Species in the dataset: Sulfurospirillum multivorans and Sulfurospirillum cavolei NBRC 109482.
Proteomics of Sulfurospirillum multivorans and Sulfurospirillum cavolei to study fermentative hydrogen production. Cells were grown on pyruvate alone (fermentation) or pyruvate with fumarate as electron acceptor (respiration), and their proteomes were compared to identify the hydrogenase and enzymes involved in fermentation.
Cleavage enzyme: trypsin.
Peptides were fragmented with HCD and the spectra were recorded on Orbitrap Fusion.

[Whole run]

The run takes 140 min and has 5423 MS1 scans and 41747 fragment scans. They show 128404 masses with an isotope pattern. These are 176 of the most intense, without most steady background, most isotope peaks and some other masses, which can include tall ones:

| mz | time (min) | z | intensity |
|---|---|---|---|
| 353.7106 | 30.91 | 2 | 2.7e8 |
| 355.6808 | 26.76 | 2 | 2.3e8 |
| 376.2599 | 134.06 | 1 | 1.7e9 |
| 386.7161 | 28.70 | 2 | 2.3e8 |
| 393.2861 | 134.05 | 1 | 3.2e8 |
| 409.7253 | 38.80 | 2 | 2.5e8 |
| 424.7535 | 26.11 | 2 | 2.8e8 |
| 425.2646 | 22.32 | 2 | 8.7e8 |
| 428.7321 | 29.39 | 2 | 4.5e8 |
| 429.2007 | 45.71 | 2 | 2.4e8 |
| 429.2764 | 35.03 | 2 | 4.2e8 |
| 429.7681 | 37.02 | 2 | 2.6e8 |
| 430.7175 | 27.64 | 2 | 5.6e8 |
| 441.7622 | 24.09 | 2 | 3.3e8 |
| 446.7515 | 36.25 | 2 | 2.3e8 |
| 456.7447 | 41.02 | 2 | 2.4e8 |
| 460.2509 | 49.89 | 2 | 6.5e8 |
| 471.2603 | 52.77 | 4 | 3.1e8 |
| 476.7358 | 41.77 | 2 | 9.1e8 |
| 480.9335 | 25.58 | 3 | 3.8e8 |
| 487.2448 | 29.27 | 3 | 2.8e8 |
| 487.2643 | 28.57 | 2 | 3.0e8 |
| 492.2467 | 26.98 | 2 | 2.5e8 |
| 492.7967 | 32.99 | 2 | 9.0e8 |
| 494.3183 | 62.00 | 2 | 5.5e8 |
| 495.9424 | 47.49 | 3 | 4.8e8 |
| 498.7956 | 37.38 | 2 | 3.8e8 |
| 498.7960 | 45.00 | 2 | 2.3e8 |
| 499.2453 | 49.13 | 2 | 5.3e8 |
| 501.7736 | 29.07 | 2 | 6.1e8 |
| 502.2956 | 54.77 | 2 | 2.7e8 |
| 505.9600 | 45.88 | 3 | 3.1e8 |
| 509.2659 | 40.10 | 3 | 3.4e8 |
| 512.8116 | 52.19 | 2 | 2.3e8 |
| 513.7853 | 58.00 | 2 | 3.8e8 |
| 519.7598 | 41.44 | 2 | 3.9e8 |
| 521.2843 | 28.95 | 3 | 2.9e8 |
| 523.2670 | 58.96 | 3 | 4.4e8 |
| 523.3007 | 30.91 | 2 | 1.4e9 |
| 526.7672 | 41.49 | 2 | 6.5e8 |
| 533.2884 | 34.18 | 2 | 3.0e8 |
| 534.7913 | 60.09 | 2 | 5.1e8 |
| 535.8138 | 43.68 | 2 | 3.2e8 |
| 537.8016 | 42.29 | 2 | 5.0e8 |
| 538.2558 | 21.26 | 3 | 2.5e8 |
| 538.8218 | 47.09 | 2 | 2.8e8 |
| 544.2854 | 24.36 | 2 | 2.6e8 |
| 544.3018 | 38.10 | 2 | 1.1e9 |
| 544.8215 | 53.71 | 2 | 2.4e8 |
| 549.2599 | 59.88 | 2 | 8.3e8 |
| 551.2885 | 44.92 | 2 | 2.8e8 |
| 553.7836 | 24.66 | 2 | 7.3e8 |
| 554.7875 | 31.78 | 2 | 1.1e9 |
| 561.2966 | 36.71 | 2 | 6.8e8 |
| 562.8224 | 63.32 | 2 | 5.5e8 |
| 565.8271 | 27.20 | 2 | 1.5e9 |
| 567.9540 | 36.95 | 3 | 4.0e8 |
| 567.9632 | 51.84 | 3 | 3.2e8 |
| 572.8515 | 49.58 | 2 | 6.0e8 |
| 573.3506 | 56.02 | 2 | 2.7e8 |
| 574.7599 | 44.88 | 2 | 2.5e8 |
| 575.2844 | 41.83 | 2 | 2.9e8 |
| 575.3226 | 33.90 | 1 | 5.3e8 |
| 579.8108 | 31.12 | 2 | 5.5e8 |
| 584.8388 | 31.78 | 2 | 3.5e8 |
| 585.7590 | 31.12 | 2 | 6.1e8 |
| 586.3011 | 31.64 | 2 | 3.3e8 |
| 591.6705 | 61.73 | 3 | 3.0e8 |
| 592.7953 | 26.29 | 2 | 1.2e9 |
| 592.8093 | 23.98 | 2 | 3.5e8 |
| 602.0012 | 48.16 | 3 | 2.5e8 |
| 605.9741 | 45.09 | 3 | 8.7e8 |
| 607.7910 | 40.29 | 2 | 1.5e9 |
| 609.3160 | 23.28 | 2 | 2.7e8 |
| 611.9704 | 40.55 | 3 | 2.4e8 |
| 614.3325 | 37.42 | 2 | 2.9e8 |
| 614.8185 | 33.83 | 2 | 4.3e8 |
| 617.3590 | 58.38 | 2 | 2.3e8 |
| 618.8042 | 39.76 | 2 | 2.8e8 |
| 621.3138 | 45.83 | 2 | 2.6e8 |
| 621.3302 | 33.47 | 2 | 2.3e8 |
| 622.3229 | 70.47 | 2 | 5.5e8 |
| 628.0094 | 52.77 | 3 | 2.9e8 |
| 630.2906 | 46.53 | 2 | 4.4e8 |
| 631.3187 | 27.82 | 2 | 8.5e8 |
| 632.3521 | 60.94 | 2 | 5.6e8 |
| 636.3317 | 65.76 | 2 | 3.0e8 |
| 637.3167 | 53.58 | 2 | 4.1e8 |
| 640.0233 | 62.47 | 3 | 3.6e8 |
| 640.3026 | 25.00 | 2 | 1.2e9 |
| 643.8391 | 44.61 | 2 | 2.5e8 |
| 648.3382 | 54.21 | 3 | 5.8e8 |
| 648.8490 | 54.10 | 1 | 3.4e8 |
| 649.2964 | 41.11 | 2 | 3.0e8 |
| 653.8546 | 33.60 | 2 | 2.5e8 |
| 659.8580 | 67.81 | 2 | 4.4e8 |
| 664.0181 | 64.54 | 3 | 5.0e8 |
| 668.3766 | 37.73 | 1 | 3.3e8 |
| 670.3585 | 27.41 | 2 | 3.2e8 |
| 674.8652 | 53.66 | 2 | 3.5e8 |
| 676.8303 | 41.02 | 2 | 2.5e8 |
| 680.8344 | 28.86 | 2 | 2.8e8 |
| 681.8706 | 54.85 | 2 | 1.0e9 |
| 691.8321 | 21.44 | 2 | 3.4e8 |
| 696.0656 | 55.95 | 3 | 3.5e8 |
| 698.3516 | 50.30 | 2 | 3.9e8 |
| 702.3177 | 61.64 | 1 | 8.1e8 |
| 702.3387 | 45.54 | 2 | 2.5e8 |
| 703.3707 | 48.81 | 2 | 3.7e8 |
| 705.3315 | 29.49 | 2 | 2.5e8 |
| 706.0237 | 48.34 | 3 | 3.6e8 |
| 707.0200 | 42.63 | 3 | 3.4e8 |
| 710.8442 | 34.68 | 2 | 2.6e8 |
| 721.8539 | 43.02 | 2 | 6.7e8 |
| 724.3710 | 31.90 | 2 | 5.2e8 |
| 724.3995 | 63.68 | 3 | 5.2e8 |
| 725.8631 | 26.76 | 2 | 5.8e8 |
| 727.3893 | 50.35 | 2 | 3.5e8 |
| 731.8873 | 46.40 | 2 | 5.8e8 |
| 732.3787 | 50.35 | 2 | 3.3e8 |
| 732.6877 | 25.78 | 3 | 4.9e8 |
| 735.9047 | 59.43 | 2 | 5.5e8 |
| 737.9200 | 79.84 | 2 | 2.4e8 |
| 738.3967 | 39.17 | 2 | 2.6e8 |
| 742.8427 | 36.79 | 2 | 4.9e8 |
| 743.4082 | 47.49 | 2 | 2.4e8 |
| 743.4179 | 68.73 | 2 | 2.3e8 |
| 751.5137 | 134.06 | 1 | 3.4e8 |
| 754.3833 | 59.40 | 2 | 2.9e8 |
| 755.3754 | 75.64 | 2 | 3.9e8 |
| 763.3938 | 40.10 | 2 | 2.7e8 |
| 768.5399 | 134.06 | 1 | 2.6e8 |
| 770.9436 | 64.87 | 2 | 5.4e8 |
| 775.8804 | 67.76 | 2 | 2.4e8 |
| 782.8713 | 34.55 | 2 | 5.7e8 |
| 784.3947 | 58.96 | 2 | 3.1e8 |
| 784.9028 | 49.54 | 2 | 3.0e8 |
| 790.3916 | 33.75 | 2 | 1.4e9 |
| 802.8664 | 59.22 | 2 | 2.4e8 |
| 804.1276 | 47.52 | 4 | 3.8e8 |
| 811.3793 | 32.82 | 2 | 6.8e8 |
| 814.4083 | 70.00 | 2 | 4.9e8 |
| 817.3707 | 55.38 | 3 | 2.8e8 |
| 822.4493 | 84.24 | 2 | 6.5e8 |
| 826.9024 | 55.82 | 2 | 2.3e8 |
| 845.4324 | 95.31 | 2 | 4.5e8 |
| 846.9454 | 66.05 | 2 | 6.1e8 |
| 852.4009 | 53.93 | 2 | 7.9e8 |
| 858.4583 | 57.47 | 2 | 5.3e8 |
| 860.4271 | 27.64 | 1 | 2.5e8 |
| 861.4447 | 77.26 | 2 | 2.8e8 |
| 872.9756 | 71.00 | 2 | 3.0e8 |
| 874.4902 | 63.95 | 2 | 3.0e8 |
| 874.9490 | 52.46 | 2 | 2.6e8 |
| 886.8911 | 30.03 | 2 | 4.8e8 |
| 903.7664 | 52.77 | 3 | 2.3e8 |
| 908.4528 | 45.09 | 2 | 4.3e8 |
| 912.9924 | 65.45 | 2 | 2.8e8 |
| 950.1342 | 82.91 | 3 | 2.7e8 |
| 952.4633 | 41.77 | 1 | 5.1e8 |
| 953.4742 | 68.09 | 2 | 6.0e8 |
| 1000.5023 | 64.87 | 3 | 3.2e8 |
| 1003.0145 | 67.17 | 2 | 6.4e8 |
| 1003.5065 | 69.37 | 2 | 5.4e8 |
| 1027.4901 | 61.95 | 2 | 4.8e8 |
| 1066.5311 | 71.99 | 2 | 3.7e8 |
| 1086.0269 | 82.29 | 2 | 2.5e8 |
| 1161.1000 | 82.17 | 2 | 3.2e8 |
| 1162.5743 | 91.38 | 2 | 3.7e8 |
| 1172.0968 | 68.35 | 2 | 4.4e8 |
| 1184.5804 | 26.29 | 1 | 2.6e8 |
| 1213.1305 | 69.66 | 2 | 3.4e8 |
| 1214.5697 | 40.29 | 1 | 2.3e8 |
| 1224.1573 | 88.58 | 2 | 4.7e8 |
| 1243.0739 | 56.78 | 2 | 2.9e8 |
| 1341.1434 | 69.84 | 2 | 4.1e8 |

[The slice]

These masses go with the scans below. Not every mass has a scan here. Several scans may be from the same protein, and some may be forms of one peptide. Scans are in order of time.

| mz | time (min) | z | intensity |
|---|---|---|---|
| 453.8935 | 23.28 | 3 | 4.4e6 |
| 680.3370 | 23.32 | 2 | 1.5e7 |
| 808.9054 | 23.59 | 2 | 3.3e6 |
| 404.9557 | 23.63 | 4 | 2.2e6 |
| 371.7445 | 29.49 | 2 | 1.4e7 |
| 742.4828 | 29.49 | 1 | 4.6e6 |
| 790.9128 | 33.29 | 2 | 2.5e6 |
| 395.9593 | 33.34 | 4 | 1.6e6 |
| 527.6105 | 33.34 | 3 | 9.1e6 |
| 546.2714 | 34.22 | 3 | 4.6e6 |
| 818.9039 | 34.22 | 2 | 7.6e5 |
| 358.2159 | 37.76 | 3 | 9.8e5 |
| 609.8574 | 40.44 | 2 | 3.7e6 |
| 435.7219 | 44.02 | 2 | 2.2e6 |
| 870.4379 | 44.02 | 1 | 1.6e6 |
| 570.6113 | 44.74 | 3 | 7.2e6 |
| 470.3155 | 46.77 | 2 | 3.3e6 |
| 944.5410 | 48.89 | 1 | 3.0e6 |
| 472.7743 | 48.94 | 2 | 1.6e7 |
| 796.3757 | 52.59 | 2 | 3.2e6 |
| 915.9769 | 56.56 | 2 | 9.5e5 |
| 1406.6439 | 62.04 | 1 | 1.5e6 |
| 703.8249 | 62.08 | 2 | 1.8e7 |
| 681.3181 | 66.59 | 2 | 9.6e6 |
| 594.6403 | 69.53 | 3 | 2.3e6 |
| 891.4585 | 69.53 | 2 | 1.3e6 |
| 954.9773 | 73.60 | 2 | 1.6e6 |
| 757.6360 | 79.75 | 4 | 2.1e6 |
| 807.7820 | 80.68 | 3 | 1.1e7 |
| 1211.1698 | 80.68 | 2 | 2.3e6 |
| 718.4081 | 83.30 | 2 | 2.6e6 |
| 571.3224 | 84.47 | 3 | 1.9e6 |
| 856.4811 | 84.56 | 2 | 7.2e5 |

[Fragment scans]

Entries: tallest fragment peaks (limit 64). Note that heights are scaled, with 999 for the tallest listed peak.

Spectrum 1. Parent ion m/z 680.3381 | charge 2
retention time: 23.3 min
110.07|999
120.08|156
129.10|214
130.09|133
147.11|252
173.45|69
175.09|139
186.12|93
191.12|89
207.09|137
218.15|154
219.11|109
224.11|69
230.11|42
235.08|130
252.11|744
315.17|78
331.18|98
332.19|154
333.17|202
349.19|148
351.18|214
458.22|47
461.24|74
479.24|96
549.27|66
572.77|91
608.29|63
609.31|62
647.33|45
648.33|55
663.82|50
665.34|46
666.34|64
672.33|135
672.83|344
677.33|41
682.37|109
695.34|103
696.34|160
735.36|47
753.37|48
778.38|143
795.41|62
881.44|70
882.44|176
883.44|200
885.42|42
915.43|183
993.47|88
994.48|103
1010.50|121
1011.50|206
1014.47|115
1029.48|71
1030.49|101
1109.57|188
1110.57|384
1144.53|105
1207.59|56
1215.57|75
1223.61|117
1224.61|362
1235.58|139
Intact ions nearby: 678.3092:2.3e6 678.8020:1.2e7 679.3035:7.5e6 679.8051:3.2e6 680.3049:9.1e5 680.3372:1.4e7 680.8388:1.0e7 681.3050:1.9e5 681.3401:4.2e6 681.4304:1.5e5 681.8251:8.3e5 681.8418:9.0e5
Possible sequences:
  HNVQSVSFENAK (0.99)
From: Rotamase_2 superfamily protein (SMUL_3160, A0AA86AP65)
Labelled peaks: immonium H at 110.07; immonium F at 120.08; y1-H2O at 129.10; y1-NH3 at 130.09; y1 at 147.11; y2 at 218.15; a2 at 224.11; b2-NH3 at 235.08; b2 at 252.11; y3-NH3 at 315.17; y3 at 332.19; b3 at 351.18; y4 at 461.24; b4 at 479.24; b6-H2O at 647.33; b6 at 665.34; y6-H2O at 677.33; y6 at 695.34; y8 at 881.44

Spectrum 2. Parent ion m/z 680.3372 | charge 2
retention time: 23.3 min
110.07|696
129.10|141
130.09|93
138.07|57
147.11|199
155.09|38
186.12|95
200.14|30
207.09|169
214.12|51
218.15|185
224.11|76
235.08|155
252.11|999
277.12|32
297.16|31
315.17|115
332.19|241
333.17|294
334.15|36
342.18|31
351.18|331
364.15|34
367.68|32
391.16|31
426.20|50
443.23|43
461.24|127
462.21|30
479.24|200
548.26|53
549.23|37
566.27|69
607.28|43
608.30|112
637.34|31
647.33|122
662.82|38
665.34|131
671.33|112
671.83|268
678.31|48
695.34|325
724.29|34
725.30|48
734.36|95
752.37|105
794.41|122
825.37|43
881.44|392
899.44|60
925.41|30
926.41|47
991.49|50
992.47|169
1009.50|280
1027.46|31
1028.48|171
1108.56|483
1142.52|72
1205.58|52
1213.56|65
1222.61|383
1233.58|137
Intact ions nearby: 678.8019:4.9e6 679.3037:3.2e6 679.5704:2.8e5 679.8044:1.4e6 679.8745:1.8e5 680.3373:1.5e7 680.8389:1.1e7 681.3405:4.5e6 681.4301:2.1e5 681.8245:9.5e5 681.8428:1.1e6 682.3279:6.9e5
The same precursor as scan 1 and at about the same time. Recurring here: that scan's b4, b6, y1, y2, y3, y4, y6 and y8.
Possible sequences:
  HNVQSVSFENAK (0.99)
From: Rotamase_2 superfamily protein (SMUL_3160, A0AA86AP65)
Labelled peaks: immonium H at 110.07; y1-H2O at 129.10; y1-NH3 at 130.09; y1 at 147.11; internal NV-CO at 186.12; y2-H2O at 200.14; internal NV at 214.12; y2 at 218.15; a2 at 224.11; b2-NH3 at 235.08; b2 at 252.11; internal FE at 277.12; y3-NH3 at 315.17; y3 at 332.19; b3-NH3 at 334.15; internal NVQ at 342.18; b3 at 351.18; internal SFE at 364.15; b7-H2O++ at 367.68; internal FEN at 391.16; y4-H2O at 443.23; y4 at 461.24; b4-NH3 at 462.21; b4 at 479.24; b5-H2O at 548.26; b5 at 566.27; b11++ at 607.28; y5 at 608.30; a6 at 637.34; b6-H2O at 647.33; b6 at 665.34; p-H2O++ at 671.33; p-NH3++ at 671.83; y6-NH3 at 678.31; y6 at 695.34; b7-H2O at 734.36; b7 at 752.37; y7 at 794.41; y8 at 881.44; b8 at 899.44; y9-H2O at 991.49; y9-NH3 at 992.47; y9 at 1009.50; b9 at 1028.48; y10 at 1108.56; b10 at 1142.52; y11-NH3 at 1205.58; b11 at 1213.56; y11 at 1222.61

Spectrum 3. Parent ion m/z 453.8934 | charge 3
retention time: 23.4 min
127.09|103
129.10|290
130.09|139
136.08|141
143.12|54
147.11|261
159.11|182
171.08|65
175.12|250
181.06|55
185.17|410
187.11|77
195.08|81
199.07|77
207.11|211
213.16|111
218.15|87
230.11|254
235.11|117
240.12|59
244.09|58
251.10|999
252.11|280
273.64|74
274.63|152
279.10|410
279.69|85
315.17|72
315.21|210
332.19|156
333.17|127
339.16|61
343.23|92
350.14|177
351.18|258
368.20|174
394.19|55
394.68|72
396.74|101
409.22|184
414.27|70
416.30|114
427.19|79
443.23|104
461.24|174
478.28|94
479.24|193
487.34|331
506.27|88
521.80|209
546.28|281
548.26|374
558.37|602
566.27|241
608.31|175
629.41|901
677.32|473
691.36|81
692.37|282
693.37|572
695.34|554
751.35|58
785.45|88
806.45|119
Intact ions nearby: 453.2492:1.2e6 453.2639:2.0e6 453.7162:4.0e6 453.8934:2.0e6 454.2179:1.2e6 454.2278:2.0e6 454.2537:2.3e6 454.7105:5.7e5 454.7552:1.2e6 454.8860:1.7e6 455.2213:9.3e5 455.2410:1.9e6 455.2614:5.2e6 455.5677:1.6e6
Same neutral mass as scan 2, in a different charge state and at about the same time. Recurring here: scan 2's b4, b5, y1, y2, y3, y4, y5 and y6.
Possible sequences:
  HNVQSVSFENAK (0.99)
From: Rotamase_2 superfamily protein (SMUL_3160, A0AA86AP65)
Labelled peaks: y1-H2O at 129.10; y1-NH3 at 130.09; y1 at 147.11; y2 at 218.15; b4++ at 240.12; b2 at 252.11; b5-H2O++ at 274.63; y3-NH3 at 315.17; y3 at 332.19; y6-H2O++ at 339.16; b3 at 351.18; y4-H2O at 443.23; y4 at 461.24; b4 at 479.24; b5-H2O at 548.26; b5 at 566.27; y5 at 608.31; y6-H2O at 677.32; y6 at 695.34

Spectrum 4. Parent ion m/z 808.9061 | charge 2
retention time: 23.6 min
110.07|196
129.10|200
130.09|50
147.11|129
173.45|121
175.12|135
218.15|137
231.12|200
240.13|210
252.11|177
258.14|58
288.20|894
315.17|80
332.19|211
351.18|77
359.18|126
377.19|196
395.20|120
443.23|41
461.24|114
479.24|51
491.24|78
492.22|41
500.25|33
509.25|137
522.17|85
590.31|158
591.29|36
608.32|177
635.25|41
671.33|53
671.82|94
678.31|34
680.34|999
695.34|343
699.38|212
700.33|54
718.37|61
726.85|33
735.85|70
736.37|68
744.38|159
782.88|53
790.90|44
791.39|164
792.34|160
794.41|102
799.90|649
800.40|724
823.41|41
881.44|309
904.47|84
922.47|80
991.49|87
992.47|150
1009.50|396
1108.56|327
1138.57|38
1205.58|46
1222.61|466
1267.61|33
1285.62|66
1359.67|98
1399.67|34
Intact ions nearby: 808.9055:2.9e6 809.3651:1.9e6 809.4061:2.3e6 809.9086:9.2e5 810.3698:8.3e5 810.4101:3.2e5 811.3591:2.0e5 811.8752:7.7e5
Against scan 1, the neutral mass is about 257.14 Da heavier. Shared peaks include that scan's y1, y2, y3, y4, y6 and y8. Moved by the same mass: scan 1's b2 to 509.25 (b4 here), b3 to 608.32 (b5 here), b4 to 736.37 (b6 here), b6 to 922.47 (b8 here).
Possible sequences:
  EKHNVQSVSFENAK (0.99)
From: Rotamase_2 superfamily protein (SMUL_3160, A0AA86AP65)
Labelled peaks: immonium H at 110.07; y1-H2O at 129.10; y1-NH3 at 130.09; y1 at 147.11; y2 at 218.15; b2-H2O at 240.13; internal HN at 252.11; b2 at 258.14; y3-NH3 at 315.17; y3 at 332.19; internal HNV at 351.18; b3-H2O at 377.19; b3 at 395.20; y4-H2O at 443.23; y4 at 461.24; internal HNVQ at 479.24; b4-H2O at 491.24; b4-NH3 at 492.22; b4 at 509.25; b5-H2O at 590.31; b5-NH3 at 591.29; b5 at 608.32; y12-H2O++ at 671.33; y12-NH3++ at 671.82; y6-NH3 at 678.31; y12++ at 680.34; y6 at 695.34; b12++ at 700.33; b6-H2O at 718.37; b13-H2O++ at 726.85; b13++ at 735.85; b6 at 736.37; y13++ at 744.38; y7 at 794.41; p-H2O++ at 799.90; p-H2O++ 13C at 800.40; b7 at 823.41; y8 at 881.44; b8-H2O at 904.47; b8 at 922.47; b9-H2O at 991.49; y10 at 1108.56; b10-H2O at 1138.57; y11-NH3 at 1205.58; y11 at 1222.61; b11-H2O at 1267.61; b11 at 1285.62; y12 at 1359.67; b12 at 1399.67

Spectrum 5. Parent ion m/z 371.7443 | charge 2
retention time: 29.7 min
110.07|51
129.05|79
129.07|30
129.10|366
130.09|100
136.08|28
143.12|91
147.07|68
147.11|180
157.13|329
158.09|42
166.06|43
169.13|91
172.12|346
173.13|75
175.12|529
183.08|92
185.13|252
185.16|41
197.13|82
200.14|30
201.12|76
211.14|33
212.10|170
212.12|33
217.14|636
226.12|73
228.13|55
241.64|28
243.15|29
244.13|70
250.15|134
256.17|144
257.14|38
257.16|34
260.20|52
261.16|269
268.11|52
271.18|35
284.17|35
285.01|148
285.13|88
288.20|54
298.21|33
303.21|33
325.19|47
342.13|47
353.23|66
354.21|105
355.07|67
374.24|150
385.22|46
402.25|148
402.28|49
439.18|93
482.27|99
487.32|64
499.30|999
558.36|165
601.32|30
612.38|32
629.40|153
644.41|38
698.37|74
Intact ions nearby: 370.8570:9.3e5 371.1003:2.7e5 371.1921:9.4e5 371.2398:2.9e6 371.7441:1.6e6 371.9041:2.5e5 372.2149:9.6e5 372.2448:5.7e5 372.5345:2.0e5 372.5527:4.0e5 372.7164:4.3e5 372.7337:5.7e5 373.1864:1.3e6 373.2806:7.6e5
Possible sequences:
  LAALLNK (0.99)
From: Rotamase_2 superfamily protein (SMUL_3160, A0AA86AP65)
Labelled peaks: y1-H2O at 129.10; y1-NH3 at 130.09; y1 at 147.11; a2 at 157.13; b2 at 185.13; y2-H2O at 243.15; y2-NH3 at 244.13; b3 at 256.17; y2 at 261.16; internal ALL at 298.21; y3 at 374.24; y4 at 487.32; y5 at 558.36; y6 at 629.40

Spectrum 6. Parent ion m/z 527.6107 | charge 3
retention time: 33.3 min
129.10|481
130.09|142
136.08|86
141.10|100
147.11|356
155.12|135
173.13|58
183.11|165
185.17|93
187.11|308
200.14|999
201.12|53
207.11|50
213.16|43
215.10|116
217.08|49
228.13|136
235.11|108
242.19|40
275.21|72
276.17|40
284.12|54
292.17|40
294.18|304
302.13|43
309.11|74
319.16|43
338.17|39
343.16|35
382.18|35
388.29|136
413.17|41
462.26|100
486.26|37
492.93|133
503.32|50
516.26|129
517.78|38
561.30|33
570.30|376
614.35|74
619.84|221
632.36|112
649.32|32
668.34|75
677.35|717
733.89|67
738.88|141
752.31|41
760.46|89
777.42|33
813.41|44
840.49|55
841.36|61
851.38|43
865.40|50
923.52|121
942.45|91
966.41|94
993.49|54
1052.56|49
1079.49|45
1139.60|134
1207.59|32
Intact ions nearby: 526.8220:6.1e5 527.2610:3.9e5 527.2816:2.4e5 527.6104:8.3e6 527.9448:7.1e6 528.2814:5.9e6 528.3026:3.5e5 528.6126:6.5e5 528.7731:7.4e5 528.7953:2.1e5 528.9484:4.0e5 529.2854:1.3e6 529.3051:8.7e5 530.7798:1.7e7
Possible sequences:
  NIDVSEYKEDLKK (0.99)
From: Rotamase_2 superfamily protein (SMUL_3160, A0AA86AP65)
Labelled peaks: y1-H2O at 129.10; y1-NH3 at 130.09; immonium Y at 136.08; y1 at 147.11; internal VS at 187.11; a2 at 200.14; internal DV at 215.10; internal SE at 217.08; b2 at 228.13; internal LK at 242.19; y2 at 275.21; internal DVS-H2O at 284.12; internal YK at 292.17; internal DVS at 302.13; b3 at 343.16; y3 at 388.29; y7++ at 462.26; internal KEDL at 486.26; y4 at 503.32; y8-H2O++ at 517.78; y9-H2O++ at 561.30; y9++ at 570.30; y5-H2O at 614.35; y10++ at 619.84; y5 at 632.36; y11-H2O++ at 668.34; y11++ at 677.35; y12++ at 733.89; y6 at 760.46; y7 at 923.52; y8 at 1052.56; y9 at 1139.60

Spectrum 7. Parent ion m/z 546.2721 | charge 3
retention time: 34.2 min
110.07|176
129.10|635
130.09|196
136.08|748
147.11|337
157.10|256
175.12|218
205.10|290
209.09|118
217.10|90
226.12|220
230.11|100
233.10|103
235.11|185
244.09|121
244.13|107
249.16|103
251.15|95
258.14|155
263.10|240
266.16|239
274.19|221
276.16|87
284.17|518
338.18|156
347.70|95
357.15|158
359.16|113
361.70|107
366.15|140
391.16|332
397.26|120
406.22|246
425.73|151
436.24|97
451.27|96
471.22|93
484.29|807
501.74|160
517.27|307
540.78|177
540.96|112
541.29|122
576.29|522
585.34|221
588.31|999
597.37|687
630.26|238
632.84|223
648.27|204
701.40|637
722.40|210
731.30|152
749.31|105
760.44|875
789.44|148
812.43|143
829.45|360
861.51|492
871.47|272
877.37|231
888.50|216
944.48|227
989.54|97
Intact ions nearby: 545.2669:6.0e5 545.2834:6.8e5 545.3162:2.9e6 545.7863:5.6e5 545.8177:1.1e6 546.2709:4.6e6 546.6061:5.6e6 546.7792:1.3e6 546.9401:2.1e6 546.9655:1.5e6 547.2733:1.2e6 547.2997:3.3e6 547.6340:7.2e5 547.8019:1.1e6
Possible sequences:
  DKDGMTTQYISLHK (0.99)
From: tRNA pseudouridine synthase D (truD, A0AA86ALB5)
Labelled peaks: immonium H at 110.07; y1-H2O at 129.10; y1-NH3 at 130.09; immonium Y at 136.08; y1 at 147.11; internal MT-CO at 205.10; b2-H2O at 226.12; internal TQ at 230.11; internal MT at 233.10; b2 at 244.13; internal LH at 251.15; y2-H2O at 266.16; y2 at 284.17; internal SLH at 338.18; b3 at 359.16; b7-H2O++ at 366.15; y3 at 397.26; y7-NH3++ at 436.24; internal ISLH at 451.27; y4 at 484.29; y5 at 597.37; b6-H2O at 630.26; b6 at 648.27; b7-H2O at 731.30; b7 at 749.31; y6 at 760.44; y7-NH3 at 871.47; b8 at 877.37; y7 at 888.50; y8 at 989.54

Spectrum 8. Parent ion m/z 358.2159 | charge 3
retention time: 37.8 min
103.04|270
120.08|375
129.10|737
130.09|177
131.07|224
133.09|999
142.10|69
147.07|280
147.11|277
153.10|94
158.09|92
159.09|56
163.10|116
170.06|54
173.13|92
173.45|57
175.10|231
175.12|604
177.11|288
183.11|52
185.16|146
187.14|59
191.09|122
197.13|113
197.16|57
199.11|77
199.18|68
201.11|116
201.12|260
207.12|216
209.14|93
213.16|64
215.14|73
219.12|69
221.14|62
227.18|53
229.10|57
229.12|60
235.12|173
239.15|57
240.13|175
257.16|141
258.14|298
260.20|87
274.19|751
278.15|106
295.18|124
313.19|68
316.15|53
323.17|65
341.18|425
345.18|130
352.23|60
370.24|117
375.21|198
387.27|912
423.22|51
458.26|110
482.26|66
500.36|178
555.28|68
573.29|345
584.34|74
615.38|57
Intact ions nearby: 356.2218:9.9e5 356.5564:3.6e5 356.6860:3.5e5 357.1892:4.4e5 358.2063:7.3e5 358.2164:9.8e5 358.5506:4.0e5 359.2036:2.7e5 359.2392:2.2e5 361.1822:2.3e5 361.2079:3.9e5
Possible sequences:
  KESLDILVR (0.99)
From: Rotamase_2 superfamily protein (SMUL_3160, A0AA86AP65)
Labelled peaks: y1-NH3 at 158.09; y1 at 175.12; b2-H2O at 240.13; y2-NH3 at 257.16; b2 at 258.14; y2 at 274.19; internal SLD at 316.15; b3 at 345.18; y3-NH3 at 370.24; y3 at 387.27; b4 at 458.26; y4 at 500.36; b5-H2O at 555.28; b5 at 573.29; y5 at 615.38

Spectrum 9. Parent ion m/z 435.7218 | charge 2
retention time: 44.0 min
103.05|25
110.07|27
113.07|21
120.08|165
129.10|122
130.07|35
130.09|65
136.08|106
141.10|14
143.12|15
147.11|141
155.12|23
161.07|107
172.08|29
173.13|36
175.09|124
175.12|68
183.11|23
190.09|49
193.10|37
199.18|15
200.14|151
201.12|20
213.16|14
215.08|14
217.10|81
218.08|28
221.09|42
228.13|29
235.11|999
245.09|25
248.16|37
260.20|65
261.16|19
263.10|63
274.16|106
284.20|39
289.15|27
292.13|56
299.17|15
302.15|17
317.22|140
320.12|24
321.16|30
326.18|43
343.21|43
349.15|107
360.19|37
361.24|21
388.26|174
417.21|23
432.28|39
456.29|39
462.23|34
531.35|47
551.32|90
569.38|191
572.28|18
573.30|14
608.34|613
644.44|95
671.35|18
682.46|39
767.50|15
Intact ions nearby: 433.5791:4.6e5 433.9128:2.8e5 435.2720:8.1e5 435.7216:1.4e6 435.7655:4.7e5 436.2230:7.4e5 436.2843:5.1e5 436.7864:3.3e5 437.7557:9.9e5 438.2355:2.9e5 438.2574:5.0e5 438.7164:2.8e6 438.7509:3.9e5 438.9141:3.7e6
Possible sequences:
  DFGYAGLK (0.99)
From: tRNA pseudouridine synthase D (truD, A0AA86ALB5)
Labelled peaks: immonium F at 120.08; y1-H2O at 129.10; y1-NH3 at 130.09; immonium Y at 136.08; y1 at 147.11; internal GY-CO at 193.10; internal GY at 221.09; a2 at 235.11; b2-H2O at 245.09; y2 at 260.20; b2 at 263.10; a3 at 292.13; y3 at 317.22; b3 at 320.12; internal GYAG at 349.15; y4 at 388.26; y5 at 551.32; y6 at 608.34

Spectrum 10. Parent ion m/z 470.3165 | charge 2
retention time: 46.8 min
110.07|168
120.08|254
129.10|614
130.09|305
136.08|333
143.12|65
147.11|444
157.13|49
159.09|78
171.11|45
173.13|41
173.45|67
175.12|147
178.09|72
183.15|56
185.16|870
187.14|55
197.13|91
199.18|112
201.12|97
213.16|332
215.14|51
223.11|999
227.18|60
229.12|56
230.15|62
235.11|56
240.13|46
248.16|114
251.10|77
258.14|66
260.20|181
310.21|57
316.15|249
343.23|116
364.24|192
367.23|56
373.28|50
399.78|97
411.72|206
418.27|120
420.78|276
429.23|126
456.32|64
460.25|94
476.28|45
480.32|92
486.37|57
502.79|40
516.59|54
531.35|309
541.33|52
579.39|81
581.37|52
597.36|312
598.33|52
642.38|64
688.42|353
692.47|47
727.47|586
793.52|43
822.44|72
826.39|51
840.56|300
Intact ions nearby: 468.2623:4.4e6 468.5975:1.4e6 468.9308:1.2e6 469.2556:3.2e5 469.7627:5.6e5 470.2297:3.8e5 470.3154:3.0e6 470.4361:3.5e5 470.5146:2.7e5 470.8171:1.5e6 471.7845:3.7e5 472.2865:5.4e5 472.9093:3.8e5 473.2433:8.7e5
Possible sequences:
  KLPIDILK (0.75)
  PEIKIVLK (0.05)
  something unlisted (0.20)
From: Diguanylate cyclase/phosphodiesterase (GGDEF & EAL domains) with PAS/PAC sensor(S) (SMUL_0601, A0AA86ALV2), if the peptide is right
Labelled peaks for the leading candidate: y1-H2O at 129.10; y1-NH3 at 130.09; y1 at 147.11; y2 at 260.20; y3 at 373.28; b7 at 793.52

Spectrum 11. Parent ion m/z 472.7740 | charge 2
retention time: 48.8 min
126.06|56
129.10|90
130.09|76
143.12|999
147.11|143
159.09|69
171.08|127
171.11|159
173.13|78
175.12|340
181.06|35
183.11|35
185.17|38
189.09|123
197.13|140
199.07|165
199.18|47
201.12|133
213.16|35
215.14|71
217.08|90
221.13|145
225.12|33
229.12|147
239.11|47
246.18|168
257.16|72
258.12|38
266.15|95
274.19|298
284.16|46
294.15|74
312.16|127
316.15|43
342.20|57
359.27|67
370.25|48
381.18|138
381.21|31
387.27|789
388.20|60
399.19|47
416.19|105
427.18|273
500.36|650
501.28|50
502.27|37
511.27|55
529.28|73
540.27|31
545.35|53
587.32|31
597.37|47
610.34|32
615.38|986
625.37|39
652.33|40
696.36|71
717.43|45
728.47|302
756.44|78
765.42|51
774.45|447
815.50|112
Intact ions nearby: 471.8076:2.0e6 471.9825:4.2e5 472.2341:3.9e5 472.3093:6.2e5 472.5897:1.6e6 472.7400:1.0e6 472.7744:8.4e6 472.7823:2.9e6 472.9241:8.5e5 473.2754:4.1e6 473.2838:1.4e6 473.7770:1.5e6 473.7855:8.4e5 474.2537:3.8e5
Against scan 8, this peptide measures about 128.09 Da lighter. Shared peaks include scan 8's y1, y2, y3, y4 and y5. Shifted by that mass: that scan's b3 to 217.08 (b2 here).
Possible sequences:
  ESLDILVR (0.99)
From: Rotamase_2 superfamily protein (SMUL_3160, A0AA86AP65)
Labelled peaks: internal SL-CO at 173.13; y1 at 175.12; internal SL-H2O at 183.11; internal LV-CO at 185.17; a2 at 189.09; b2-H2O at 199.07; internal SL at 201.12; internal LV at 213.16; b2 at 217.08; internal LD at 229.12; y2-NH3 at 257.16; y2 at 274.19; b3-H2O at 312.16; internal SLD at 316.15; internal LDI at 342.20; y3-NH3 at 370.25; y3 at 387.27; b4-H2O at 427.18; y4 at 500.36; b5-H2O at 540.27; y5-H2O at 597.37; y5 at 615.38; y6 at 728.47; y7 at 815.50

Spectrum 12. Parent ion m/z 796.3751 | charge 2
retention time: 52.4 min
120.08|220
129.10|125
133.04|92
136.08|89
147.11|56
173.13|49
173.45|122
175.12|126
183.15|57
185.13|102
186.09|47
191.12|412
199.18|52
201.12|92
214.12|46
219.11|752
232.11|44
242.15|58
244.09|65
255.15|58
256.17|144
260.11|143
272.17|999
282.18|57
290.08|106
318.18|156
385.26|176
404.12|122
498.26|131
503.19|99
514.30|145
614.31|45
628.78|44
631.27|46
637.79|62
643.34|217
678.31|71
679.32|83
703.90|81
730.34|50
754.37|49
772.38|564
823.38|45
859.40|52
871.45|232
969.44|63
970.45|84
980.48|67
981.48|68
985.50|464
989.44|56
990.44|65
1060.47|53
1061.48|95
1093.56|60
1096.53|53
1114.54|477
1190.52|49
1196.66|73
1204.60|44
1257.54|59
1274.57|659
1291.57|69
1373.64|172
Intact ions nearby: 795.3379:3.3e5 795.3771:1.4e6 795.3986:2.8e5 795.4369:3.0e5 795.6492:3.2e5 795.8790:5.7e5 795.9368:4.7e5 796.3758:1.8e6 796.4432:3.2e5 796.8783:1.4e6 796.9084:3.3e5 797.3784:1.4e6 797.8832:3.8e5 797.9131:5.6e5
Possible sequences:
  AFVC[Carbamidomethyl]ENVEEELPR (0.99)
From: tRNA pseudouridine synthase D (truD, A0AA86ALB5)
Labelled peaks: immonium F at 120.08; immonium C(cam) at 133.04; y1 at 175.12; a2 at 191.12; internal NV at 214.12; b2 at 219.11; internal VC[Carbamidomethyl]-CO at 232.11; internal EN at 244.09; y2-NH3 at 255.15; internal VC[Carbamidomethyl] at 260.11; y2 at 272.17; internal C[Carbamidomethyl]E at 290.08; b3 at 318.18; y3 at 385.26; internal C[Carbamidomethyl]EN at 404.12; internal VC[Carbamidomethyl]EN at 503.19; y4 at 514.30; y10-H2O++ at 628.78; y10++ at 637.79; y5 at 643.34; y11-H2O++ at 678.31; y6-H2O at 754.37; y6 at 772.38; y7 at 871.45; y8 at 985.50; y9-H2O at 1096.53; y9 at 1114.54; y10-NH3 at 1257.54; y10 at 1274.57; y11 at 1373.64

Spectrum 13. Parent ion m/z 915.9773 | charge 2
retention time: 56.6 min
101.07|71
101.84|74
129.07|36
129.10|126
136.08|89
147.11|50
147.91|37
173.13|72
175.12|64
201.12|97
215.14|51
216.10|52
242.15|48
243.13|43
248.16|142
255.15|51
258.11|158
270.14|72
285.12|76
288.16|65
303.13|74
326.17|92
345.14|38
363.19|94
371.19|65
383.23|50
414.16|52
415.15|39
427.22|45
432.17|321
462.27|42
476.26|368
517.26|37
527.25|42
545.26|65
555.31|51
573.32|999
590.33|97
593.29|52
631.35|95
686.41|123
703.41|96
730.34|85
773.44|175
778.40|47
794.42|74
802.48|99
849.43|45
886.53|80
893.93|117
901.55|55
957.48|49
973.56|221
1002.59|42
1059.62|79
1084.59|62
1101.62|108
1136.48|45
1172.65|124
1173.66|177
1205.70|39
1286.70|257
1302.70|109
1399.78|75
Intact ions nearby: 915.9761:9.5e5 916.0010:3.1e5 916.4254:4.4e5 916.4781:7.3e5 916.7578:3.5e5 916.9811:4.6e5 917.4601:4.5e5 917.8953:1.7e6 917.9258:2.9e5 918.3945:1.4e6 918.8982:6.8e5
Possible sequences:
  SSQEINAQSLSLPLDTK (0.99)
From: Lysophospholipase L1-like protein (SMUL_1037, A0AA86DXR3)
Labelled peaks: immonium Q at 101.07; y1-H2O at 129.10; y1 at 147.11; internal SL-CO at 173.13; internal SL at 201.12; internal EI-CO at 215.14; internal SQ at 216.10; internal EI at 243.13; y2 at 248.16; internal QE at 258.11; internal SLS-H2O at 270.14; b3-H2O at 285.12; internal SLS at 288.16; b3 at 303.13; internal PLD at 326.17; internal SQE at 345.14; y3 at 363.19; internal QEI at 371.19; b4-H2O at 414.16; b4-NH3 at 415.15; internal PLDT at 427.22; b4 at 432.17; a5 at 517.26; b5-H2O at 527.25; b5 at 545.26; y5-H2O at 555.31; y5 at 573.32; y6 at 686.41; b7 at 730.34; y7 at 773.44; y8 at 886.53; y9 at 973.56; y10-NH3 at 1084.59; y10 at 1101.62; y11 at 1172.65; y11 13C at 1173.66; y12 at 1286.70; y13 at 1399.78

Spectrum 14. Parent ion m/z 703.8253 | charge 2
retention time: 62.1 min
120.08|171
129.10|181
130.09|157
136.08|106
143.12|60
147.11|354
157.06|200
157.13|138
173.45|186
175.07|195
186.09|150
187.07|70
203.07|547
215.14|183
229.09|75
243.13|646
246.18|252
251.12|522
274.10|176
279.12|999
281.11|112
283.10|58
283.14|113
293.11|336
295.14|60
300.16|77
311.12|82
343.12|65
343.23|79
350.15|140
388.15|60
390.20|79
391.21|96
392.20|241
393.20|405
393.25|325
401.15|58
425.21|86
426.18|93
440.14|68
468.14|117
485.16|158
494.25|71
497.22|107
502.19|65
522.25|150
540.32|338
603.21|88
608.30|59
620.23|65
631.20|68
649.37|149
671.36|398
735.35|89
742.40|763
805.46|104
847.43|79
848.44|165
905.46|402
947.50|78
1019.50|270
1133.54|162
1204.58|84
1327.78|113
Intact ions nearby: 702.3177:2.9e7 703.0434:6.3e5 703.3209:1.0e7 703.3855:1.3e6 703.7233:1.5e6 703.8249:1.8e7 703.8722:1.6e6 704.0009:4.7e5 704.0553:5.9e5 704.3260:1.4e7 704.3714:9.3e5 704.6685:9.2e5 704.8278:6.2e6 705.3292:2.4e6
Possible sequences:
  SDANNYAMFFVK (0.99)
From: Rotamase_2 superfamily protein (SMUL_3160, A0AA86AP65)
Labelled peaks: immonium F at 120.08; y1-H2O at 129.10; y1-NH3 at 130.09; immonium Y at 136.08; y1 at 147.11; a2 at 175.07; internal AN at 186.09; internal DA at 187.07; b2 at 203.07; internal NN at 229.09; y2 at 246.18; internal MF-CO at 251.12; b3 at 274.10; internal MF at 279.12; internal FF at 295.14; internal AMF at 350.15; b4 at 388.15; y3 at 393.25; internal MFF at 426.18; b5-NH3 at 485.16; internal AMFF at 497.22; b5 at 502.19; y4 at 540.32; y5 at 671.36; y6 at 742.40; y7 at 905.46; y8 at 1019.50; y9 at 1133.54; y10 at 1204.58

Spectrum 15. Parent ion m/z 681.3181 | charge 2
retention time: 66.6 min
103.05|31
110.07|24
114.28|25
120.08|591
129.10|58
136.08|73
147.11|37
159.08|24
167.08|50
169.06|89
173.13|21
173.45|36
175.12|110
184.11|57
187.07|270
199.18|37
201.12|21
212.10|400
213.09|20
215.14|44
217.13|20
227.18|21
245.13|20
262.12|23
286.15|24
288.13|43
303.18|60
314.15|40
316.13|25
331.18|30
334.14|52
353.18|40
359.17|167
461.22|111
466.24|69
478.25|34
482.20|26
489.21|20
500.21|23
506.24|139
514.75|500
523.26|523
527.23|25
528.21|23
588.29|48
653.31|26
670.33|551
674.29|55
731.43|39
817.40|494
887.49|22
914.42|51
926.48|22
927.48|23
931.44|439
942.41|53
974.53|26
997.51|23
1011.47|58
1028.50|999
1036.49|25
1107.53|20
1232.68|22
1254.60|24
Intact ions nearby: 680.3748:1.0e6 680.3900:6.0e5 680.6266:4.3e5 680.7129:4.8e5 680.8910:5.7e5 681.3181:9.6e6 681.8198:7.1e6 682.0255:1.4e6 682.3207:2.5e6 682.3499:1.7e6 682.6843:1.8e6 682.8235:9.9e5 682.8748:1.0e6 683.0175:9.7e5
Possible sequences:
  EGFPNFFGYQR (0.99)
From: tRNA pseudouridine synthase D (truD, A0AA86ALB5)
Labelled peaks: immonium F at 120.08; immonium Y at 136.08; a2 at 159.08; b2-H2O at 169.06; y1 at 175.12; internal PN-CO at 184.11; b2 at 187.07; internal PN at 212.10; internal FP-CO at 217.13; internal FP at 245.13; internal NF at 262.12; y2-NH3 at 286.15; y2 at 303.18; b3-H2O at 316.13; b3 at 334.14; internal FPN at 359.17; y3 at 466.24; y4-NH3 at 506.24; y8++ at 514.75; y4 at 523.26; b5-H2O at 527.23; b5-NH3 at 528.21; y9++ at 588.29; y5-NH3 at 653.31; y5 at 670.33; b6-H2O at 674.29; y6 at 817.40; y7-NH3 at 914.42; y7 at 931.44; y8-NH3 at 1011.47; y8 at 1028.50

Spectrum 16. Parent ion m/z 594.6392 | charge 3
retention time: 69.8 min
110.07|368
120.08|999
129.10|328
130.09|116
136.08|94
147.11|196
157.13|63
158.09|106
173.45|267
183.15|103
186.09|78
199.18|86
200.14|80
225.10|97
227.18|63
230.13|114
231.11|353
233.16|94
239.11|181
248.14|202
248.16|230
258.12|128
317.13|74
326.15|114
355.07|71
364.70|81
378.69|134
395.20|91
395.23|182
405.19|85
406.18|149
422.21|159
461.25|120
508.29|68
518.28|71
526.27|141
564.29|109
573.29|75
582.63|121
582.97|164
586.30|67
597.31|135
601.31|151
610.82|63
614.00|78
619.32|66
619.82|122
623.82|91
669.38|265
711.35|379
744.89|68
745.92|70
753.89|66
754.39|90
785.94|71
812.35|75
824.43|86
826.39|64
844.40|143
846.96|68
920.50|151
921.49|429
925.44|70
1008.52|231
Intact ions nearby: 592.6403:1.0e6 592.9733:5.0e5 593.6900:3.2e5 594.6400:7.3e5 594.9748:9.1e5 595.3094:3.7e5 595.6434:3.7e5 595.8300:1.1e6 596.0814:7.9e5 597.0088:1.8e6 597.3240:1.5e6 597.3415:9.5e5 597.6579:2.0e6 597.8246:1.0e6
Possible sequences:
  QFFLTHSPINAMFTK (0.99)
From: tRNA pseudouridine synthase D (truD, A0AA86ALB5)
Labelled peaks: immonium H at 110.07; immonium F at 120.08; y1-H2O at 129.10; y1-NH3 at 130.09; y1 at 147.11; internal NA-CO at 158.09; internal NA at 186.09; internal HS at 225.10; internal TH at 239.11; a2 at 248.14; y2 at 248.16; b2-H2O at 258.12; internal NAM at 317.13; internal THS at 326.15; b6-H2O++ at 378.69; a3 at 395.20; y3 at 395.23; b3-H2O at 405.19; b3-NH3 at 406.18; b7-H2O++ at 422.21; y8++ at 461.25; b4-H2O at 518.28; y4 at 526.27; y10-H2O++ at 564.29; y10++ at 573.29; y5 at 597.31; b5-H2O at 619.32; b11-H2O++ at 619.82; y11++ at 623.82; y6 at 711.35; y13-H2O++ at 744.89; y13++ at 753.89; y13++ 13C at 754.39; y7 at 824.43; b7-NH3 at 844.40; y8 at 921.49; y9 at 1008.52

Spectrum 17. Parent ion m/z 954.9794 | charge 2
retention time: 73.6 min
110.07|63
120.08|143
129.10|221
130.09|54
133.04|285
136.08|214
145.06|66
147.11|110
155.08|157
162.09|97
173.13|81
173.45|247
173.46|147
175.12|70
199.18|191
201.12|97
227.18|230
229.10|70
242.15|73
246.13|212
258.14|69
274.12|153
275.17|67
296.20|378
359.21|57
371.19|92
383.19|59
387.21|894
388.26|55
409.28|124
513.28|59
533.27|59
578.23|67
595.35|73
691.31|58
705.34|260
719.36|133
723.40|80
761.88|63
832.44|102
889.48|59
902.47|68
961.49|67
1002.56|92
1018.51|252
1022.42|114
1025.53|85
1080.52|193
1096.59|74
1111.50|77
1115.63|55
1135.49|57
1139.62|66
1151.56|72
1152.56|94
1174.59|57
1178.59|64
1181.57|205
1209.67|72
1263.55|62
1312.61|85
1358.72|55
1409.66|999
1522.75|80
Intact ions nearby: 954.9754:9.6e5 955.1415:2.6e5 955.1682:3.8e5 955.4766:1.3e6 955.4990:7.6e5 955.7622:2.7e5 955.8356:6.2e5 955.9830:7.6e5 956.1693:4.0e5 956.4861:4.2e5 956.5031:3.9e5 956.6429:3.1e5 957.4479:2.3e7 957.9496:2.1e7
Possible sequences:
  ILC[Carbamidomethyl]LPMYGELSEDIQK (0.99)
From: dTDP-4-amino-4,6-dideoxy-D-glucose transaminase (vioA, A0AA86AR27)
Labelled peaks: y1-H2O at 129.10; y1-NH3 at 130.09; immonium C(cam) at 133.04; immonium Y at 136.08; y1 at 147.11; internal LS-CO at 173.13; a2 at 199.18; internal LS at 201.12; b2 at 227.18; internal PM at 229.10; internal IQ at 242.15; internal LC[Carbamidomethyl]-CO at 246.13; y2-NH3 at 258.14; internal LC[Carbamidomethyl] at 274.12; y2 at 275.17; a3 at 359.21; b3 at 387.21; y3 at 388.26; internal PMYGE at 578.23; internal PMYGEL at 691.31; y12++ at 705.34; y6 at 719.36; y13++ at 761.88; y7 at 832.44; y8 at 961.49; y9 at 1018.51; y10 at 1181.57; y11 at 1312.61; y12 at 1409.66; y13 at 1522.75

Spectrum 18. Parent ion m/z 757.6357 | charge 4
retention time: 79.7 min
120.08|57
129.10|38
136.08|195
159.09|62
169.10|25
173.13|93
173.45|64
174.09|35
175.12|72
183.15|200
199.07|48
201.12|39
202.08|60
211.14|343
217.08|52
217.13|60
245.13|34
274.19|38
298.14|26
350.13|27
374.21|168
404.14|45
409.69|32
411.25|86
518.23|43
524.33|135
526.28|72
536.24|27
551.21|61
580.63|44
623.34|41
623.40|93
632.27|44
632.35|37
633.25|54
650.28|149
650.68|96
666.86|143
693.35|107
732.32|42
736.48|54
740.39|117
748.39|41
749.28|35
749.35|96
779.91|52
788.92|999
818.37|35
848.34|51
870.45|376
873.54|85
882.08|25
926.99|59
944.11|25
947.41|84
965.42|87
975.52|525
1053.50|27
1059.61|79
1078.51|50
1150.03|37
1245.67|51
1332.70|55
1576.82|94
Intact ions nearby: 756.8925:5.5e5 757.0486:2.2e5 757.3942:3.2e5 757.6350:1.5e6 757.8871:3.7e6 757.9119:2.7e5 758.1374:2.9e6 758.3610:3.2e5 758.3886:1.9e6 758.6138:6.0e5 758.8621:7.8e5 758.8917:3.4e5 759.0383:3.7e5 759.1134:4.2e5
Possible sequences:
  NSSDFVVSEIPLYPFSGEGEHLVLHVR (0.99)
From: tRNA pseudouridine synthase D (truD, A0AA86ALB5)
Labelled peaks: immonium F at 120.08; immonium Y at 136.08; a2 at 174.09; y1 at 175.12; internal IP-CO at 183.15; internal SE-H2O at 199.07; b2 at 202.08; internal IP at 211.14; internal SE at 217.08; internal PF-CO at 217.13; internal PF at 245.13; y2 at 274.19; internal SDF at 350.13; internal PLY at 374.21; b4 at 404.14; y3 at 411.25; internal PFSGE at 518.23; y4 at 524.33; y14+++ at 526.28; b5 at 551.21; y15+++ at 580.63; y11++ at 623.34; y5 at 623.40; b6-H2O at 632.27; b6-NH3 at 633.25; b6 at 650.28; y17+++ at 650.68; y12++ at 666.86; b7-NH3 at 732.32; y6 at 736.48; y13++ at 740.39; b7 at 749.35; y14-H2O++ at 779.91; y14++ at 788.92; b8-H2O at 818.37; y15++ at 870.45; y7 at 873.54; y16++ at 926.99; b9-H2O at 947.41; b9 at 965.42; y17++ at 975.52; y9 at 1059.61; b10 at 1078.51; y11 at 1245.67; y12 at 1332.70; y14 at 1576.82

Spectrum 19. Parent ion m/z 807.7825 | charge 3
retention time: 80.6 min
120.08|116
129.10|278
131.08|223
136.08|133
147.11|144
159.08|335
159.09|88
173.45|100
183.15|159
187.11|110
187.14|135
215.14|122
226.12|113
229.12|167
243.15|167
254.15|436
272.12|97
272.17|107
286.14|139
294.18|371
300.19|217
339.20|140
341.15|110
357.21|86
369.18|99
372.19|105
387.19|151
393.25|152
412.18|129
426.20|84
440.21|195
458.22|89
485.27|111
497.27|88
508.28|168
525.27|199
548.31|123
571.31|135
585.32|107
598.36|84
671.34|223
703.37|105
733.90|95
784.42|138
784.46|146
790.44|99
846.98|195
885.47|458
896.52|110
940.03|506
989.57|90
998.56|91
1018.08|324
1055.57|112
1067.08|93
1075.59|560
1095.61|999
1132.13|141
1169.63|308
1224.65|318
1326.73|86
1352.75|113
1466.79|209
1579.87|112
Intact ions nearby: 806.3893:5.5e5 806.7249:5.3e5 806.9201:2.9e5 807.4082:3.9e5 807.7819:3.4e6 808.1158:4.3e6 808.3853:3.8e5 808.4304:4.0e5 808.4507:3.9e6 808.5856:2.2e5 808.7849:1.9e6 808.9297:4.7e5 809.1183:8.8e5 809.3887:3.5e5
Possible sequences:
  GTIDGVSVIINKEPITLYDVFK (0.99)
From: Rotamase_2 superfamily protein (SMUL_3160, A0AA86AP65)
Labelled peaks: immonium F at 120.08; y1-H2O at 129.10; a2 at 131.08; immonium Y at 136.08; y1 at 147.11; b2 at 159.08; internal VS at 187.11; internal TI-CO at 187.14; internal TI at 215.14; internal ID at 229.12; internal NK at 243.15; b3-H2O at 254.15; internal DGV at 272.12; internal IDG at 286.14; y2 at 294.18; internal SVI at 300.19; b4-H2O at 369.18; internal NKE at 372.19; b4 at 387.19; y3 at 393.25; b5-H2O at 426.20; internal INKE at 485.27; y4 at 508.28; b6-H2O at 525.27; y9++ at 548.31; y5 at 671.34; internal PITLYD at 703.37; y12++ at 733.90; y6 at 784.42; y13++ at 790.44; y14++ at 846.98; y7 at 885.47; y15++ at 896.52; y16++ at 940.03; y17++ at 989.57; y8 at 998.56; y18++ at 1018.08; b20-H2O++ at 1055.57; y19-NH3++ at 1067.08; y19++ at 1075.59; y9 at 1095.61; y20++ at 1132.13; y10 at 1224.65; b13 at 1326.73; y11 at 1352.75; y12 at 1466.79; y13 at 1579.87

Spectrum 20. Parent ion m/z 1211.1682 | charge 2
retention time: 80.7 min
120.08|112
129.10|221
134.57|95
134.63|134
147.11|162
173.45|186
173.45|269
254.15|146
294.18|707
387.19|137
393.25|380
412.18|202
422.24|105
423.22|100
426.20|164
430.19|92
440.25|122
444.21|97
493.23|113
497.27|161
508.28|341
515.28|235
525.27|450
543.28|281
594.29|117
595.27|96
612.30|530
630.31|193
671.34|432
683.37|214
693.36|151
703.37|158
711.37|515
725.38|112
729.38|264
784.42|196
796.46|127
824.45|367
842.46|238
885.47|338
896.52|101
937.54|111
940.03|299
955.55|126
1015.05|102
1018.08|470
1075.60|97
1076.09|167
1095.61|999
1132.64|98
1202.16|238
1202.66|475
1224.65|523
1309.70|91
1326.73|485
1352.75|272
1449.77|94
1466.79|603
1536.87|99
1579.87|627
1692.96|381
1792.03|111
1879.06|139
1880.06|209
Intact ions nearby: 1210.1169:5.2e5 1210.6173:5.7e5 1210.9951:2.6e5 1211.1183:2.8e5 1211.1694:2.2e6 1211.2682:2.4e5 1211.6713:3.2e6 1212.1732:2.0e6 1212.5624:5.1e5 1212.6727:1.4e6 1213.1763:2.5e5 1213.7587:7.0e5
The same neutral mass as scan 19, at another charge and at about the same time. The peaks in common include scan 19's y10, y11, y12, y13, y15++, y16++, y18++ and y19++.
Possible sequences:
  GTIDGVSVIINKEPITLYDVFK (0.99)
From: Rotamase_2 superfamily protein (SMUL_3160, A0AA86AP65)
Labelled peaks: immonium F at 120.08; y1-H2O at 129.10; y1 at 147.11; b3-H2O at 254.15; y2 at 294.18; b4 at 387.19; y3 at 393.25; b5-H2O at 426.20; b5 at 444.21; internal TLYD at 493.23; y4 at 508.28; a6 at 515.28; b6-H2O at 525.27; b6 at 543.28; b7-H2O at 612.30; b7 at 630.31; y5 at 671.34; internal PITLYD at 703.37; b8-H2O at 711.37; y12-NH3++ at 725.38; b8 at 729.38; y6 at 784.42; b9-H2O at 824.45; b9 at 842.46; y7 at 885.47; y15++ at 896.52; b10-H2O at 937.54; y16++ at 940.03; b10 at 955.55; b19++ at 1015.05; y18++ at 1018.08; y19++ at 1075.60; y19++ 13C at 1076.09; y9 at 1095.61; p-H2O++ at 1202.16; p-NH3++ at 1202.66; y10 at 1224.65; b13-NH3 at 1309.70; b13 at 1326.73; y11 at 1352.75; y12-NH3 at 1449.77; y12 at 1466.79; b15 at 1536.87; y13 at 1579.87; y14 at 1692.96; y15 at 1792.03; y16 at 1879.06; y16 13C at 1880.06

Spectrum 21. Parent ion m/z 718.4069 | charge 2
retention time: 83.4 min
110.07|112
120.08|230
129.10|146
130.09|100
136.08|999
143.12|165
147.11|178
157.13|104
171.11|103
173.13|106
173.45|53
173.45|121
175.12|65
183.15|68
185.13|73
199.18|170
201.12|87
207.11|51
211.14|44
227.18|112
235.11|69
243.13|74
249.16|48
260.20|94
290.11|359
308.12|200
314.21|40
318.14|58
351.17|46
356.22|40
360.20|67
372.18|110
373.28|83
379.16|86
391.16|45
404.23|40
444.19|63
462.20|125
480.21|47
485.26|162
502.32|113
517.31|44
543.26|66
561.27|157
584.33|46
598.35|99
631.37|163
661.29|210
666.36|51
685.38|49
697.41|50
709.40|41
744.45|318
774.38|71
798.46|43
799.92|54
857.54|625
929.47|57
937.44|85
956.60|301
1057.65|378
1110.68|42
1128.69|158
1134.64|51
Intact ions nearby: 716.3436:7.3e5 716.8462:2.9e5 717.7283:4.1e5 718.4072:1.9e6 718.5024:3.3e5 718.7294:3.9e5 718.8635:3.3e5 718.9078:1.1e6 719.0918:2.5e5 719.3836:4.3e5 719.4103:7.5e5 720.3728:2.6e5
Possible sequences:
  GSYATVIIEELIK (0.65)
  GSYATVIIEELLK (0.30)
From: tRNA pseudouridine synthase D (truD, A0AA86ALB5)
Labelled peaks for the leading candidate: y1-H2O at 129.10; y1-NH3 at 130.09; immonium Y at 136.08; y1 at 147.11; internal TV-CO at 173.13; internal II-CO at 199.18; internal TV at 201.12; internal YA-CO at 207.11; internal II at 227.18; internal YA at 235.11; internal IE at 243.13; y2 at 260.20; b3-H2O at 290.11; b3 at 308.12; internal TVI at 314.21; a4 at 351.17; internal IIE at 356.22; internal IEE at 372.18; y3 at 373.28; b4 at 379.16; b5-H2O at 462.20; b5 at 480.21; internal IIEE at 485.26; y4 at 502.32; b6-H2O at 561.27; y5 at 631.37; p-H2O++ at 709.40; y6 at 744.45; y7 at 857.54; y8 at 956.60; y9 at 1057.65; y10-H2O at 1110.68; y10 at 1128.69

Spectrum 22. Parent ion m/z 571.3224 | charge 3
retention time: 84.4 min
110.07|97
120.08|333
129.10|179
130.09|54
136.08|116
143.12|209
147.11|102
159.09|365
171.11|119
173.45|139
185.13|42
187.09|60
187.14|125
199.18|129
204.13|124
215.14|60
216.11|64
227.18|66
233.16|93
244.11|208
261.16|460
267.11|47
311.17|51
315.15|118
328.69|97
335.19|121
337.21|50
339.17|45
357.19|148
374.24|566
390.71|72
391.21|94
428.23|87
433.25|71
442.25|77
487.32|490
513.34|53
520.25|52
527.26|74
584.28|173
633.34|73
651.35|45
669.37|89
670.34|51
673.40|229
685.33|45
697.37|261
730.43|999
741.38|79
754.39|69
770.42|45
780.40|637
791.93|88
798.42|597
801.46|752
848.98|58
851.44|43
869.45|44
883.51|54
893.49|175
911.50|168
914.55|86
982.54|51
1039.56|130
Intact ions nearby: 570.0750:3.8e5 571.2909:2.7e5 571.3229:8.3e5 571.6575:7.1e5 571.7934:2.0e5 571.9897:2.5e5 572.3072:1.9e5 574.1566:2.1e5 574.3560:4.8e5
Possible sequences:
  FLEHGITIAGWLLGGK (0.99)
From: tRNA pseudouridine synthase D (truD, A0AA86ALB5)
Labelled peaks: immonium H at 110.07; immonium F at 120.08; y1-H2O at 129.10; y1-NH3 at 130.09; internal GI-CO at 143.12; y1 at 147.11; immonium W at 159.09; internal GI at 171.11; internal IA at 185.13; internal IT-CO at 187.14; internal LL-CO at 199.18; y2 at 204.13; internal IT at 215.14; internal GW-CO at 216.11; internal LL at 227.18; a2 at 233.16; internal GW at 244.11; internal EH at 267.11; internal AGW at 315.15; y6-NH3++ at 328.69; y6++ at 337.21; internal GWL at 357.19; y4 at 374.24; b7-H2O++ at 390.71; internal IAGW at 428.23; y5 at 487.32; b4 at 527.26; b5 at 584.28; a6 at 669.37; y6 at 673.40; b6 at 697.37; y7 at 730.43; a7 at 770.42; b7-H2O at 780.40; b7 at 798.42; y8 at 801.46; a8 at 883.51; b8-H2O at 893.49; b8 at 911.50; y9 at 914.55; b9 at 982.54; b10 at 1039.56

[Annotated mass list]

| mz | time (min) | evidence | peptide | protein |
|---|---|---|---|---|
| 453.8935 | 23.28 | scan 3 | HNVQSVSFENAK | Rotamase_2 superfamily protein (A0AA86AP65) |
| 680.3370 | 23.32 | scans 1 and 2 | HNVQSVSFENAK | Rotamase_2 superfamily protein (A0AA86AP65) |
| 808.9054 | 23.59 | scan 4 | EKHNVQSVSFENAK | Rotamase_2 superfamily protein (A0AA86AP65) |
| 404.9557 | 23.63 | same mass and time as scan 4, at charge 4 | EKHNVQSVSFENAK | Rotamase_2 superfamily protein (A0AA86AP65) |
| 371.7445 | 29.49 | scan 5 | LAALLNK | Rotamase_2 superfamily protein (A0AA86AP65) |
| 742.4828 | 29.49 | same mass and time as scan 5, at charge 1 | LAALLNK | Rotamase_2 superfamily protein (A0AA86AP65) |
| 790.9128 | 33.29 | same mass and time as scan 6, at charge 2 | NIDVSEYKEDLKK | Rotamase_2 superfamily protein (A0AA86AP65) |
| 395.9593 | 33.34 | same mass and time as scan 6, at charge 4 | NIDVSEYKEDLKK | Rotamase_2 superfamily protein (A0AA86AP65) |
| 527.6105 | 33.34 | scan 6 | NIDVSEYKEDLKK | Rotamase_2 superfamily protein (A0AA86AP65) |
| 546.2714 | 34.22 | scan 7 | DKDGMTTQYISLHK | truD |
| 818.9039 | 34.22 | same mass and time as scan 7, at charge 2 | DKDGMTTQYISLHK | truD |
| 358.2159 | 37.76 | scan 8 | KESLDILVR | Rotamase_2 superfamily protein (A0AA86AP65) |
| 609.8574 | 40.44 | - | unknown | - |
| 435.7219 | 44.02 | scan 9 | DFGYAGLK | truD |
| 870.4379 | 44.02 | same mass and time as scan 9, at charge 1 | DFGYAGLK | truD |
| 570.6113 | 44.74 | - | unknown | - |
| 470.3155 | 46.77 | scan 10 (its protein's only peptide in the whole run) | KLPIDILK (uncertain) | Diguanylate cyclase/phosphodiesterase (GGDEF & EAL domains) with PAS/PAC sensor(S) (A0AA86ALV2), if the peptide is right (rests on one peptide) |
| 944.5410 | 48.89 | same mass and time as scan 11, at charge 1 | ESLDILVR | Rotamase_2 superfamily protein (A0AA86AP65) |
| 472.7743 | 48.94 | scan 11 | ESLDILVR | Rotamase_2 superfamily protein (A0AA86AP65) |
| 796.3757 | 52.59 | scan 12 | AFVC[Carbamidomethyl]ENVEEELPR | truD |
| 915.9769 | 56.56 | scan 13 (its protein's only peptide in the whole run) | SSQEINAQSLSLPLDTK | Lysophospholipase L1-like protein (A0AA86DXR3) (rests on one peptide) |
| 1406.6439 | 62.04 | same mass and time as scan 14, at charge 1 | SDANNYAMFFVK | Rotamase_2 superfamily protein (A0AA86AP65) |
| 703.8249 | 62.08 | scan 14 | SDANNYAMFFVK | Rotamase_2 superfamily protein (A0AA86AP65) |
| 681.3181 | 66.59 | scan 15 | EGFPNFFGYQR | truD |
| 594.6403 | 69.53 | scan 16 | QFFLTHSPINAMFTK | truD |
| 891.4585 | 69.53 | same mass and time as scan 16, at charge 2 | QFFLTHSPINAMFTK | truD |
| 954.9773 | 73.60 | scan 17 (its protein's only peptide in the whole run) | ILC[Carbamidomethyl]LPMYGELSEDIQK | vioA (rests on one peptide) |
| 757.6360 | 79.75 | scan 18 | NSSDFVVSEIPLYPFSGEGEHLVLHVR | truD |
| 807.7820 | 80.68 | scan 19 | GTIDGVSVIINKEPITLYDVFK | Rotamase_2 superfamily protein (A0AA86AP65) |
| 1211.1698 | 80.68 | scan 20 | GTIDGVSVIINKEPITLYDVFK | Rotamase_2 superfamily protein (A0AA86AP65) |
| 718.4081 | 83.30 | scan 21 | GSYATVIIEELIK (I or L uncertain) | truD |
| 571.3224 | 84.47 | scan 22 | FLEHGITIAGWLLGGK | truD |
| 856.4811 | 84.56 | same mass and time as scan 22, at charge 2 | FLEHGITIAGWLLGGK | truD |

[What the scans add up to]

- Scans 1, 2, 3, 4, 5, 6, 8, 11, 14, 19 and 20: 8 peptides of Rotamase_2 superfamily protein (SMUL_3160, A0AA86AP65). These scans cover residues 25-46, 56-64, 110-122, 206-212 and 224-249 of its 284 residues.
- Scans 7, 9, 12, 15, 16, 18, 21 and 22: 8 peptides of tRNA pseudouridine synthase D (truD, A0AA86ALB5). These scans cover residues 4-45, 68-89, 150-160, 258-286 and 346-358 of its 361 residues.